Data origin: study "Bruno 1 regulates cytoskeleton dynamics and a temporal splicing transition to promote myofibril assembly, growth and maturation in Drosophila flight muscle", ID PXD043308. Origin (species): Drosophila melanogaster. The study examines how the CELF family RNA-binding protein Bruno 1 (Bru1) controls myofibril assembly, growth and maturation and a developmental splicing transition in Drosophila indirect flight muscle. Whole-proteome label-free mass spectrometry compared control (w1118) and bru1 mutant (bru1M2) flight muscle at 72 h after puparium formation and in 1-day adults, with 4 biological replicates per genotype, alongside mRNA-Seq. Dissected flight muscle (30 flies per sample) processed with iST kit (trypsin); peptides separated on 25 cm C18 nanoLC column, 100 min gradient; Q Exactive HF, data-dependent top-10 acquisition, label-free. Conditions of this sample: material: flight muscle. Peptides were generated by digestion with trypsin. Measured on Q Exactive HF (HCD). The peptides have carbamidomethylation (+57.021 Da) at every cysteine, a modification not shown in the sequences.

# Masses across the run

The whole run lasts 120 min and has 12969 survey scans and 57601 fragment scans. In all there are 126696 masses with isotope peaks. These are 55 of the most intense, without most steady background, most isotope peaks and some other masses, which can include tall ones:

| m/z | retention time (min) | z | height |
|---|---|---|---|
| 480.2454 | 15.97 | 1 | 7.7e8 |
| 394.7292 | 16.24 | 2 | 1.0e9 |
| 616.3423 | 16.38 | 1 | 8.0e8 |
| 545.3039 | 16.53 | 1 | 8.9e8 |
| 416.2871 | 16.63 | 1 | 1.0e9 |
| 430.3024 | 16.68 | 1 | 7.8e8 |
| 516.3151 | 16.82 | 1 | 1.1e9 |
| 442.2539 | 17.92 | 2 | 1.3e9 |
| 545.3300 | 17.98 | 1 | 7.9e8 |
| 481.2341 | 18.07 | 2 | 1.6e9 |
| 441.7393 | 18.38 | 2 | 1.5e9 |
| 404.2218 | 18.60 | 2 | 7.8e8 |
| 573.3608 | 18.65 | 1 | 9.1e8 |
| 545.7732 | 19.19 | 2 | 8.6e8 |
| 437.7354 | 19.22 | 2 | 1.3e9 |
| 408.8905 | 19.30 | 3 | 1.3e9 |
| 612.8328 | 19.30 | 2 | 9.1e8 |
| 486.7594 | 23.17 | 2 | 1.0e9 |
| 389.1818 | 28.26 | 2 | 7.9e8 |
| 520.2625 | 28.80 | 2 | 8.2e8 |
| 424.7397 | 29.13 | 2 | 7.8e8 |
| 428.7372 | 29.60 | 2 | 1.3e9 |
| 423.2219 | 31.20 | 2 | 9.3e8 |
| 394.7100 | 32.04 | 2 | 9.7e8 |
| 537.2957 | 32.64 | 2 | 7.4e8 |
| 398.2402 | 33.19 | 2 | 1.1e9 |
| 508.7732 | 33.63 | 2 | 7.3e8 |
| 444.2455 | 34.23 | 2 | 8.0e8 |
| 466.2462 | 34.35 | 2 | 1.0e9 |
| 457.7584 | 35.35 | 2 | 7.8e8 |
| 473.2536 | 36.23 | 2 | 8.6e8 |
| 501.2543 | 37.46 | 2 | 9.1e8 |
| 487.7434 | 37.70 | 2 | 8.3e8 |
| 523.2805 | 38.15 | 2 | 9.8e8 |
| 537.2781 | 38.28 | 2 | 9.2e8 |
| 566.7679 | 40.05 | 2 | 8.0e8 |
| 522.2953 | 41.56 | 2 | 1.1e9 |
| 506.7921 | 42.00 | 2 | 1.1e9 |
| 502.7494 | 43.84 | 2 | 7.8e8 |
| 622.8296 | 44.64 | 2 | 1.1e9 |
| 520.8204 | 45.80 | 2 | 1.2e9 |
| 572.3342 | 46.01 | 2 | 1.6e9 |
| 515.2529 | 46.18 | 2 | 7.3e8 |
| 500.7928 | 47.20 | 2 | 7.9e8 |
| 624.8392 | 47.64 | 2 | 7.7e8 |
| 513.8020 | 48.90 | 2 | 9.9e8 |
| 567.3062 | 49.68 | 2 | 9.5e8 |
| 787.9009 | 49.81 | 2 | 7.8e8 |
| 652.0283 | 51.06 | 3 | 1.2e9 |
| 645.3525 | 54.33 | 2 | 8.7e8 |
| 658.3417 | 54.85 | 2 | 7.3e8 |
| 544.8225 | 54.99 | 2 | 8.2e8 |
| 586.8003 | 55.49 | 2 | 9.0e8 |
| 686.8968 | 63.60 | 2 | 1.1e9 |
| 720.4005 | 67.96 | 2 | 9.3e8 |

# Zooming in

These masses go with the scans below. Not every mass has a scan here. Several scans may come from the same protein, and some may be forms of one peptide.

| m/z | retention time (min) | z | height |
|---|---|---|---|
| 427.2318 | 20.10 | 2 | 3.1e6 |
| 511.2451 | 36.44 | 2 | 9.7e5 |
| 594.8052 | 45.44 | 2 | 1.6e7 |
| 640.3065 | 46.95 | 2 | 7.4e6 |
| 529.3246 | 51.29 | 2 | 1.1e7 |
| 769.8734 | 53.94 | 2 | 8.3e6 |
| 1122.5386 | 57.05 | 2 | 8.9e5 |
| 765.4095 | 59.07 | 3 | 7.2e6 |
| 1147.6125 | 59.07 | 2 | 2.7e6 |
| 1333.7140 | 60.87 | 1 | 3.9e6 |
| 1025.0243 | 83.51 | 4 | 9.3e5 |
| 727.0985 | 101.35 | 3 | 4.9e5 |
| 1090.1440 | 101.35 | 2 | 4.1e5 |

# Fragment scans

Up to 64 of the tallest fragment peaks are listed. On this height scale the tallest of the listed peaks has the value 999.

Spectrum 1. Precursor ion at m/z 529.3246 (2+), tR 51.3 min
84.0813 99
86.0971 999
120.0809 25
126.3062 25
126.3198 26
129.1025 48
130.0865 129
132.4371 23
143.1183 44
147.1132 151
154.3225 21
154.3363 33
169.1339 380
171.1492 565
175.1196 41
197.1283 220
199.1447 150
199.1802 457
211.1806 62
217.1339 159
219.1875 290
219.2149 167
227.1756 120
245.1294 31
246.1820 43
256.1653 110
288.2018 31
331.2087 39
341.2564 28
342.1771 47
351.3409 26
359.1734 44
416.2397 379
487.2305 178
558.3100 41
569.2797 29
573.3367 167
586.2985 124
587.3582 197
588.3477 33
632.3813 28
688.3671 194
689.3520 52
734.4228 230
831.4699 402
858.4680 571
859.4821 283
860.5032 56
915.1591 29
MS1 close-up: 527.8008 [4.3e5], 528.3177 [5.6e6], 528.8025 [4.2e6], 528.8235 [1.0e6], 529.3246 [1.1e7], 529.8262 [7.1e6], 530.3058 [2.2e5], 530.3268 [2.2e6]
Best match: ILPFNQVVK [very likely]
Source protein: long-chain-fatty-acid--CoA ligase (Acsl, A0A0B4KFE4)
Peak assignments: 84.0813 K-NH3 immonium | 86.0971 L/I immonium | 120.0809 F immonium | 129.1025 y1-H2O+ | 130.0865 y1-NH3+ | 147.1132 y1+ | 199.1802 a2+ | 217.1339 int(PF-CO) | 227.1756 b2+ | 245.1294 int(PF) | 246.1820 y2+ | 342.1771 int(NQV) | 359.1734 int(PFN) | 416.2397 y7++ | 487.2305 int(PFNQ) | 586.2985 int(PFNQV) | 587.3582 y5+ | 734.4228 y6+ | 831.4699 y7+
Likely also present: VVGIDLEGVR, charge 2, m/z 528.81; its peaks: 175.1196 y1+ | 199.1447 b2+ | 256.1653 b3+ | 331.2087 y3+ | 573.3367 y5+ | 688.3671 y6+ | 858.4680 y8+

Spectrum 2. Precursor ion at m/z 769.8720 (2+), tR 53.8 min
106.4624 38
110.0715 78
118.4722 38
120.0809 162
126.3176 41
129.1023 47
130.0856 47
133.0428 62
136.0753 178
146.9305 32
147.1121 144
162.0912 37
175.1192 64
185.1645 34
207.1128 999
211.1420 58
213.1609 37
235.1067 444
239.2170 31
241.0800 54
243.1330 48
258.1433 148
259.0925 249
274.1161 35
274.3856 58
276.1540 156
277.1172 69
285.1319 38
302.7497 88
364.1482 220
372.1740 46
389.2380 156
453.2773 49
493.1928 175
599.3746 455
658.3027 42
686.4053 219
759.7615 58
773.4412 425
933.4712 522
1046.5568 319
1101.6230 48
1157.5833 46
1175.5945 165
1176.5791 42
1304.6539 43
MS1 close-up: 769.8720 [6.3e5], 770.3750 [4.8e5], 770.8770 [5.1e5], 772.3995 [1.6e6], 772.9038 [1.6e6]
Best match: SFEELCSSPIIEK [near certain]
Source protein: long-chain-fatty-acid--CoA ligase (Acsl, A0A0B4KFE4)
Peak assignments: 120.0809 F immonium | 129.1023 y1-H2O+ | 130.0856 y1-NH3+ | 133.0428 C(cam) immonium | 147.1121 y1+ | 207.1128 a2+ | 211.1420 int(PI) | 235.1067 b2+ | 241.0800 int(EE-H2O) | 243.1330 int(EL) | 258.1433 y2-H2O+ | 259.0925 int(EE) | 276.1540 y2+ | 277.1172 int(FE) | 364.1482 b3+ | 372.1740 int(EEL) | 389.2380 y3+ | 493.1928 b4+ | 599.3746 y5+ | 686.4053 y6+ | 773.4412 y7+ | 933.4712 y8+ | 1046.5568 y9+ | 1157.5833 y10-H2O+ | 1175.5945 y10+ | 1304.6539 y11+

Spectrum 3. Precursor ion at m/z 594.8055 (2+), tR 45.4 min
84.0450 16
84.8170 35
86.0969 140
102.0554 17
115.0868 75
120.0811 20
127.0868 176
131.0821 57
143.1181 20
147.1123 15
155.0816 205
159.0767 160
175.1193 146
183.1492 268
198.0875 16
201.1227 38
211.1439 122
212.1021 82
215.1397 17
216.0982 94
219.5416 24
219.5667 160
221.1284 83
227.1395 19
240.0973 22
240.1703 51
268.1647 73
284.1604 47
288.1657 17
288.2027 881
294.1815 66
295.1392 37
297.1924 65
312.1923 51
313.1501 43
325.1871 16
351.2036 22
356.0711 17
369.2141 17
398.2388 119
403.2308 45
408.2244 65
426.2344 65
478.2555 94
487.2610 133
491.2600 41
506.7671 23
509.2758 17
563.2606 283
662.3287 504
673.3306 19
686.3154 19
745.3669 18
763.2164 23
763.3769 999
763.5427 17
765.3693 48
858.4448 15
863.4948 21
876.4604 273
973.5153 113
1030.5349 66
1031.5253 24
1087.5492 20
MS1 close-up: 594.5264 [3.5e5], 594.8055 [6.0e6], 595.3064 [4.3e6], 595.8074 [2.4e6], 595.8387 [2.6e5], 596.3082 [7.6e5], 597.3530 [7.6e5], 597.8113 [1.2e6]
Best match: TGGPLTVCDIR [near certain]
Source protein: long-chain-fatty-acid--CoA ligase (Acsl, A0A0B4KFE4)
Peak assignments: 86.0969 L/I immonium | 127.0868 int(GP-CO) | 131.0821 a2+ | 155.0816 int(GP) | 159.0767 b2+ | 175.1193 y1+ | 183.1492 int(PL-CO) | 198.0875 b3-H2O+ | 201.1227 int(TV) | 211.1439 int(PL) | 212.1021 int(GGP) | 215.1397 int(LT) | 216.0982 b3+ | 268.1647 int(GPL) | 288.2027 y2+ | 294.1815 int(PLT-H2O) | 295.1392 b4-H2O+ | 312.1923 int(PLT) | 313.1501 b4+ | 325.1871 int(GGPL) | 369.2141 int(GPLT) | 398.2388 a5+ | 403.2308 y3+ | 408.2244 b5-H2O+ | 426.2344 b5+ | 478.2555 y8-H2O++ | 487.2610 y8++ | 506.7671 y9-H2O++ | 509.2758 b6-H2O+ | 563.2606 y4+ | 662.3287 y5+ | 686.3154 int(PLTVCD) | 745.3669 y6-H2O+ | 763.3769 y6+ | 858.4448 y7-H2O+ | 876.4604 y7+ | 973.5153 y8+ | 1030.5349 y9+ | 1087.5492 y10+

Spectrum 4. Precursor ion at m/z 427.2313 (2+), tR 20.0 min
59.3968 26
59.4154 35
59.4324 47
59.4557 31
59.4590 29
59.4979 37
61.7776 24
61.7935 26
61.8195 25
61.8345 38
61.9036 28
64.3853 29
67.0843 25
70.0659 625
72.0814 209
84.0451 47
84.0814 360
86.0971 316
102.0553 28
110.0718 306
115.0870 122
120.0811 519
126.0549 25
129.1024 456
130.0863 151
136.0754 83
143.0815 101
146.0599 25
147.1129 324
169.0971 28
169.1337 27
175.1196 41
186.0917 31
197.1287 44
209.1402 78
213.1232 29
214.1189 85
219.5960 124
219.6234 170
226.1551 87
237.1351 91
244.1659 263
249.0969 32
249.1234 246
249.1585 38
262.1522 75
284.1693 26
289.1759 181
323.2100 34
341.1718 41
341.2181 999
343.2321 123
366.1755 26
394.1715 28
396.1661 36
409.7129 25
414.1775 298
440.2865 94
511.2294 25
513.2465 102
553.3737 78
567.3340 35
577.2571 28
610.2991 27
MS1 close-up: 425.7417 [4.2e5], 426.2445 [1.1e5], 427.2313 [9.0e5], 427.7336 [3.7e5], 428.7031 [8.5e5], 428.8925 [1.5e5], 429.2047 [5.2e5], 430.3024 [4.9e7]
Best match: FEHVPPK [near certain]
Source protein: long-chain-fatty-acid--CoA ligase (Acsl, A0A0B4KFE4)
Peak assignments: 70.0659 P immonium | 72.0814 V immonium | 84.0451 E-H2O immonium | 84.0814 K-NH3 immonium | 102.0553 E immonium | 110.0718 H immonium | 120.0811 F immonium | 129.1024 y1-H2O+ | 130.0863 y1-NH3+ | 147.1129 y1+ | 169.1337 int(VP-CO) | 197.1287 int(VP) | 209.1402 int(HV-CO) | 226.1551 y2-H2O+ | 237.1351 int(HV) | 244.1659 y2+ | 249.1234 a2+ | 289.1759 y5++ | 323.2100 y3-H2O+ | 341.2181 y3+ | 366.1755 int(EHV) | 396.1661 b3-H2O+ | 414.1775 b3+ | 440.2865 y4+ | 513.2465 b4+ | 610.2991 b5+

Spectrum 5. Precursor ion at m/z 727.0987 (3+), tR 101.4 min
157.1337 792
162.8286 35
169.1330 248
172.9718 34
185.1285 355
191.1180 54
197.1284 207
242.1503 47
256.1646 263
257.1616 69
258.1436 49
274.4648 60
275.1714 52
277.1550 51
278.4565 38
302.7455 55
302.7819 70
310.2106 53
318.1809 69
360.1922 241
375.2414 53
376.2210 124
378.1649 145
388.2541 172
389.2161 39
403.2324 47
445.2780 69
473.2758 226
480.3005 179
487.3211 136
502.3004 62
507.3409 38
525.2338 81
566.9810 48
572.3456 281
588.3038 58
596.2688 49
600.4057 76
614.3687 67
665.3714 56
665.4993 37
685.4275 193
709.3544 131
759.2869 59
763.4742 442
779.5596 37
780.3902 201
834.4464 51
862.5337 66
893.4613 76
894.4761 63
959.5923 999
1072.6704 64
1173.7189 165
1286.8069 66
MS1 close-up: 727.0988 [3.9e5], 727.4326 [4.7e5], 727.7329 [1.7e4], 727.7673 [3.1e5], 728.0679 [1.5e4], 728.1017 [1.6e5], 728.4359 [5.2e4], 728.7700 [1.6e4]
Best match: AIAFVYDIITLPVYLVLQK [near certain]
Source protein: long-chain-fatty-acid--CoA ligase (Acsl, A0A0B4KFE4)
Peak assignments: 157.1337 a2+ | 169.1330 int(PV-CO) | 185.1285 b2+ | 197.1284 int(PV) | 242.1503 int(LQ) | 256.1646 b3+ | 257.1616 y2-H2O+ | 258.1436 y2-NH3+ | 275.1714 y2+ | 277.1550 int(YL) | 310.2106 int(LPV) | 318.1809 int(AFV) | 360.1922 int(PVY) | 376.2210 int(VYL) | 378.1649 int(VYD) | 388.2541 y3+ | 403.2324 b4+ | 473.2758 int(LPVY) | 480.3005 y8++ | 487.3211 y4+ | 502.3004 b5+ | 525.2338 int(FVYD) | 572.3456 int(PVYLV) | 600.4057 y5+ | 665.3714 b6+ | 685.4275 int(PVYLVL) | 763.4742 y6+ | 780.3902 b7+ | 862.5337 y7+ | 893.4613 b8+ | 959.5923 y8+ | 1072.6704 y9+ | 1173.7189 y10+ | 1286.8069 y11+

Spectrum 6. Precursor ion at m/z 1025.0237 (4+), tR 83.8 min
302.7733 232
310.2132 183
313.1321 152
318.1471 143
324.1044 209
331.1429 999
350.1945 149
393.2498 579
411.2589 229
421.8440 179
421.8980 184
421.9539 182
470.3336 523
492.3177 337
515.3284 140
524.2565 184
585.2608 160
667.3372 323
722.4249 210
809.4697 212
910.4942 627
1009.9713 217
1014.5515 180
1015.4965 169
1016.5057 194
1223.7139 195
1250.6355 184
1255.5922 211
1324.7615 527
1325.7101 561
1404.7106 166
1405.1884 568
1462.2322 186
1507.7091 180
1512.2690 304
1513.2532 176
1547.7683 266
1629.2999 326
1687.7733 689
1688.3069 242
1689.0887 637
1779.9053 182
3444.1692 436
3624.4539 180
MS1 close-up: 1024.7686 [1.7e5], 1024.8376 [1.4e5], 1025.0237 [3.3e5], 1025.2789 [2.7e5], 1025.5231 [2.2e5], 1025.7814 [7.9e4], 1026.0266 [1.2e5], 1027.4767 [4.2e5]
Best match: QAMPIVTVYATLGDDGVAHCITETEVTTVITSHDLLPK as its M+1 isotope [toss-up]
Source protein: long-chain-fatty-acid--CoA ligase (Acsl, A0A0B4KFE4), if the peptide is right
Peak assignments: 310.2132 int(PIV) | 313.1321 b3-H2O+ | 331.1429 b3+ | 470.3336 y4+ | 524.2565 b5-NH3+ | 722.4249 y6+ | 809.4697 y7+ | 910.4942 y8+ | 1223.7139 y11+ | 1324.7615 y12+ | 1404.7106 y26++

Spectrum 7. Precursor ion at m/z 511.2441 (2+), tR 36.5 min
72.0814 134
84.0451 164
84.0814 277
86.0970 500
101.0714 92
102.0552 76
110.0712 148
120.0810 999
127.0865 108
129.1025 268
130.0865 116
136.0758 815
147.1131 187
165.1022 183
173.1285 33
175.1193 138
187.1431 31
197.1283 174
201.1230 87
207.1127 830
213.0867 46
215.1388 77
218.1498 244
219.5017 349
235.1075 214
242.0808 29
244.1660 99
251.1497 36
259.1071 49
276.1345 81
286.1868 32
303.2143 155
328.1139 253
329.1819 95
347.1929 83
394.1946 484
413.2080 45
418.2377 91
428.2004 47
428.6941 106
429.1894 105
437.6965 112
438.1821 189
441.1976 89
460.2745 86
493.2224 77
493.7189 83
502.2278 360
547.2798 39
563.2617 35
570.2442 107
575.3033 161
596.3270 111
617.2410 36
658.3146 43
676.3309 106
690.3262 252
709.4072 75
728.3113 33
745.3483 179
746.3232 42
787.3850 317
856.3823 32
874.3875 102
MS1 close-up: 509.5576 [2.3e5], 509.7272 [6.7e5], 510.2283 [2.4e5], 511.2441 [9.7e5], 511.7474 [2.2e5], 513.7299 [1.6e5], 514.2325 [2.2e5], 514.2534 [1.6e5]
Best match: YAPDDIEAK [near certain]
Source protein: long-chain-fatty-acid--CoA ligase (Acsl, A0A0B4KFE4)
Peak assignments: 84.0451 E-H2O immonium | 84.0814 K-NH3 immonium | 86.0970 L/I immonium | 102.0552 E immonium | 129.1025 y1-H2O+ | 130.0865 y1-NH3+ | 136.0758 Y immonium | 147.1131 y1+ | 201.1230 y2-NH3+ | 207.1127 a2+ | 213.0867 int(PD) | 218.1498 y2+ | 235.1075 b2+ | 328.1139 int(PDD) | 329.1819 y3-H2O+ | 347.1929 y3+ | 394.1946 y7++ | 441.1976 int(PDDI) | 460.2745 y4+ | 570.2442 int(PDDIE) | 575.3033 y5+ | 690.3262 y6+ | 787.3850 y7+

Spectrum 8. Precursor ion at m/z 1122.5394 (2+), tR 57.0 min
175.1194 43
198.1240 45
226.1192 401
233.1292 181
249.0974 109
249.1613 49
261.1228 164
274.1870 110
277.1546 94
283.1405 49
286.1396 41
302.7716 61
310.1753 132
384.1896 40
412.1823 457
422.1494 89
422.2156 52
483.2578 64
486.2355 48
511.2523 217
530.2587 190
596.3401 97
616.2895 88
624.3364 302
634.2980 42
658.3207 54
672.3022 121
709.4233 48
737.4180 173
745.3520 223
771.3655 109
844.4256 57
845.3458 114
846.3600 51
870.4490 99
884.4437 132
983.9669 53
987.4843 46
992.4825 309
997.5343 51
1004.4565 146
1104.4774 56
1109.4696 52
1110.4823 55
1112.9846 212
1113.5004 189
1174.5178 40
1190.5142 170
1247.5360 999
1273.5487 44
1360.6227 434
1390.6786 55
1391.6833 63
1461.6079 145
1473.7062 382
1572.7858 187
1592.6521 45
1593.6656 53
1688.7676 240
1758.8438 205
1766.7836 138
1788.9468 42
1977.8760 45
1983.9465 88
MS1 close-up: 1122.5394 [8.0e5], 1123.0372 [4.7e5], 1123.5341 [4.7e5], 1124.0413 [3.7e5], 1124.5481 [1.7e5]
Best match: PYPQGEVLIGGECVSQGYYK [near certain]
Source protein: long-chain-fatty-acid--CoA ligase (Acsl, A0A0B4KFE4)
Peak assignments: 198.1240 int(PQ-CO) | 226.1192 int(PQ) | 233.1292 a2+ | 261.1228 b2+ | 283.1405 int(PQG) | 286.1396 int(GEV) | 310.1753 y2+ | 412.1823 int(PQGE) | 486.2355 b4+ | 511.2523 int(PQGEV) | 530.2587 y4+ | 624.3364 int(PQGEVL) | 658.3207 y5+ | 672.3022 b6+ | 745.3520 y6+ | 771.3655 b7+ | 844.4256 y7+ | 884.4437 b8+ | 983.9669 y18-NH3++ | 992.4825 y18++ | 997.5343 b9+ | 1004.4565 y8+ | 1190.5142 y10+ | 1247.5360 y11+ | 1360.6227 y12+ | 1473.7062 y13+ | 1572.7858 y14+ | 1758.8438 y16+ | 1983.9465 y18+

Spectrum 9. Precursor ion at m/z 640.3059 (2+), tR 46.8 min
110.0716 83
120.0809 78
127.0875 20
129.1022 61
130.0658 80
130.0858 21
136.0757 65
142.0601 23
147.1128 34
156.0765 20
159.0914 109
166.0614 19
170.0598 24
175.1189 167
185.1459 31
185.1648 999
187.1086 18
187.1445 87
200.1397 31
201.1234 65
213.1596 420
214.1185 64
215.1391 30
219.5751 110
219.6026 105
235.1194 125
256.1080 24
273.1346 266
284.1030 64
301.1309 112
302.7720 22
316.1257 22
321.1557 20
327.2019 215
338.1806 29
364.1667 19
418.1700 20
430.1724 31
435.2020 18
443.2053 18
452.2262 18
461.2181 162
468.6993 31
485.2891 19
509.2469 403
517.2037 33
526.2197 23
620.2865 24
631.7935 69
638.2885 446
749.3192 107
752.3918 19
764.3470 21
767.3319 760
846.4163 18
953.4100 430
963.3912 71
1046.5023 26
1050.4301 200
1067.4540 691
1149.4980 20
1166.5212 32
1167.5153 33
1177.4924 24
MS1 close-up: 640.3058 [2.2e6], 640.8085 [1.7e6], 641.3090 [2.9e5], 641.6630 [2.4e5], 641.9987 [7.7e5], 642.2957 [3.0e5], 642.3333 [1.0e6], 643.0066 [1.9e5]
Best match: LVNWEEGNYR [near certain]
Source protein: long-chain-fatty-acid--CoA ligase (Acsl, A0A0B4KFE4)
Peak assignments: 136.0757 Y immonium | 159.0914 W immonium | 175.1189 y1+ | 185.1648 a2+ | 213.1596 b2+ | 214.1185 int(VN) | 273.1346 int(NW-CO) | 301.1309 int(NW) | 321.1557 y2-NH3+ | 327.2019 b3+ | 338.1806 y2+ | 430.1724 int(NWE) | 435.2020 y3-NH3+ | 452.2262 y3+ | 468.6993 y7-NH3++ | 509.2469 y4+ | 631.7935 p-NH3++ | 638.2885 y5+ | 749.3192 y6-H2O+ | 767.3319 y6+ | 953.4100 y7+ | 1050.4301 y8-NH3+ | 1067.4540 y8+ | 1149.4980 y9-NH3+ | 1166.5212 y9+ | 1167.5153 y9+ isotope

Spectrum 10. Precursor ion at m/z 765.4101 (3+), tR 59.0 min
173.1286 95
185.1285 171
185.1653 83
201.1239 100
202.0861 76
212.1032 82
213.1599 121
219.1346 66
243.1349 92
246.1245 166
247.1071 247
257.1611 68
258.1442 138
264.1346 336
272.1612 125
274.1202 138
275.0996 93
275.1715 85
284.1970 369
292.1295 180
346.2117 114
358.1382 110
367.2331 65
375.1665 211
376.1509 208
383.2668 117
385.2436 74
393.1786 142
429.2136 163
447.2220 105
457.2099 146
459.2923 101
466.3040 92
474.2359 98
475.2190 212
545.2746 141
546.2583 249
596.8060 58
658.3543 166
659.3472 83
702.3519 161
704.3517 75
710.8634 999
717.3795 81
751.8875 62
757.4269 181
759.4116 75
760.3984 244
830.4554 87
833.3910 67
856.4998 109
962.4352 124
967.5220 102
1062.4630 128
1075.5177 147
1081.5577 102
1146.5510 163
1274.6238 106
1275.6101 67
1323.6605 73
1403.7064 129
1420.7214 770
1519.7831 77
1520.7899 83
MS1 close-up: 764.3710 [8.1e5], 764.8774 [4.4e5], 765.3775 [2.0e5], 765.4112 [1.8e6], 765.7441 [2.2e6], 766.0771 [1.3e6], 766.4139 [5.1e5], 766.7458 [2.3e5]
Best match: QYTVALVVPNQNHLEELAQK [near certain]
Source protein: long-chain-fatty-acid--CoA ligase (Acsl, A0A0B4KFE4)
Peak assignments: 173.1286 int(TV-CO) | 185.1285 int(AL) | 185.1653 int(LV-CO) | 201.1239 int(TV) | 212.1032 int(PN) | 213.1599 int(LV) | 243.1349 int(LE) | 257.1611 y2-H2O+ | 258.1442 y2-NH3+ | 264.1346 a2+ | 272.1612 int(TVA) | 274.1202 b2-H2O+ | 275.0996 b2-NH3+ | 275.1715 y2+ | 284.1970 int(VAL) | 292.1295 b2+ | 346.2117 y3+ | 375.1665 b3-H2O+ | 376.1509 b3-NH3+ | 383.2668 int(VALV) | 385.2436 int(TVAL) | 393.1786 b3+ | 459.2923 y4+ | 474.2359 b4-H2O+ | 475.2190 b4-NH3+ | 545.2746 b5-H2O+ | 546.2583 b5-NH3+ | 596.8060 y10-NH3++ | 658.3543 b6-H2O+ | 659.3472 b6-NH3+ | 702.3519 y12-NH3++ | 704.3517 int(PNQNHL) | 710.8634 y12++ | 717.3795 y6+ | 751.8875 y13-NH3++ | 757.4269 b7-H2O+ | 759.4116 p-H2O+++ | 760.3984 y13++ | 830.4554 y7+ | 856.4998 b8-H2O+ | 967.5220 y8+ | 1081.5577 y9+ | 1323.6605 y11+ | 1403.7064 y12-NH3+ | 1420.7214 y12+ | 1519.7831 y13+ | 1520.7899 y13+ isotope

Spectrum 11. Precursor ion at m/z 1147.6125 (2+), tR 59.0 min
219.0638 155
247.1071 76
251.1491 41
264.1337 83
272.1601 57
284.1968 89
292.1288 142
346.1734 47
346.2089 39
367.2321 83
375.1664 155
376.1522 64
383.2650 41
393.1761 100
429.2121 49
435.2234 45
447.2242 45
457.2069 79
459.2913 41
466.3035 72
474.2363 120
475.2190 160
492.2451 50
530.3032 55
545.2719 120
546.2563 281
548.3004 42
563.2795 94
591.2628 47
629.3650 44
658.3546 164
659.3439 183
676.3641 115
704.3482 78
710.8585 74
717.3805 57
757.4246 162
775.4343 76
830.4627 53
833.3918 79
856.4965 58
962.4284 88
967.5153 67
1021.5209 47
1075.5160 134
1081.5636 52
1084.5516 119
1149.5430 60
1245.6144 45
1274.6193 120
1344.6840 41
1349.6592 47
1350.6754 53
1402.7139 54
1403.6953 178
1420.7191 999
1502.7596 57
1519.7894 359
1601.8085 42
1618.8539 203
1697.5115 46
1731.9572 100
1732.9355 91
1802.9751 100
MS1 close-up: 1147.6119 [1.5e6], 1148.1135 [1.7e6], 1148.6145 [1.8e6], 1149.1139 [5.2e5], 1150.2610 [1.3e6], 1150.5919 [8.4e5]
Same neutral mass as scan 10, in a different charge state and at about the same time. Shared peaks include that scan's y4+, y6+, y7+, y8+, y9+, y12+, y12++ and y13+.
Best match: QYTVALVVPNQNHLEELAQK [near certain]
Source protein: long-chain-fatty-acid--CoA ligase (Acsl, A0A0B4KFE4)
Peak assignments: 251.1491 int(HL) | 264.1337 a2+ | 272.1601 int(TVA) | 284.1968 int(VAL) | 292.1288 b2+ | 346.2089 y3+ | 375.1664 b3-H2O+ | 376.1522 b3-NH3+ | 383.2650 int(VALV) | 393.1761 b3+ | 435.2234 int(YTVA) | 459.2913 y4+ | 474.2363 b4-H2O+ | 475.2190 b4-NH3+ | 492.2451 b4+ | 545.2719 b5-H2O+ | 546.2563 b5-NH3+ | 563.2795 b5+ | 591.2628 int(PNQNH) | 658.3546 b6-H2O+ | 659.3439 b6-NH3+ | 676.3641 b6+ | 704.3482 int(PNQNHL) | 710.8585 y12++ | 717.3805 y6+ | 757.4246 b7-H2O+ | 775.4343 b7+ | 830.4627 y7+ | 856.4965 b8-H2O+ | 967.5153 y8+ | 1081.5636 y9+ | 1402.7139 y12-H2O+ | 1403.6953 y12-NH3+ | 1420.7191 y12+ | 1502.7596 y13-NH3+ | 1519.7894 y13+ | 1618.8539 y14+ | 1802.9751 y16+

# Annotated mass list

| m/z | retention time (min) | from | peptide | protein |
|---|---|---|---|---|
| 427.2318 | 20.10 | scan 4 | FEHVPPK | Acsl |
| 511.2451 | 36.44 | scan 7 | YAPDDIEAK | Acsl |
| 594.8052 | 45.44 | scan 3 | TGGPLTVCDIR | Acsl |
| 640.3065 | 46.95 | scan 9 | LVNWEEGNYR | Acsl |
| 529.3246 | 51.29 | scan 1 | ILPFNQVVK | Acsl |
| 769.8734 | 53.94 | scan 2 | SFEELCSSPIIEK | Acsl |
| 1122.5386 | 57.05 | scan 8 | PYPQGEVLIGGECVSQGYYK | Acsl |
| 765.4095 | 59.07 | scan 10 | QYTVALVVPNQNHLEELAQK | Acsl |
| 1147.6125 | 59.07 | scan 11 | QYTVALVVPNQNHLEELAQK | Acsl |
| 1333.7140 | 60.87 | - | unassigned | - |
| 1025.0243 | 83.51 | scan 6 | QAMPIVTVYATLGDDGVAHCITETEVTTVITSHDLLPK as its M+1 isotope (uncertain) | Acsl, if the peptide is right |
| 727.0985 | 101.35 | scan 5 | AIAFVYDIITLPVYLVLQK | Acsl |
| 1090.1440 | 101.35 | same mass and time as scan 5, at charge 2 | AIAFVYDIITLPVYLVLQK | Acsl |

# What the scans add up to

- Scans 1, 2, 3, 4, 5, 7, 8, 9, 10 and 11: 9 peptides of long-chain-fatty-acid--CoA ligase (Acsl, A0A0B4KFE4). These scans cover residues 15-33, 60-68, 266-274, 281-287, 506-526, 531-550, 627-646 and 653-665 of its 728 residues. Scan 6 may belong here too.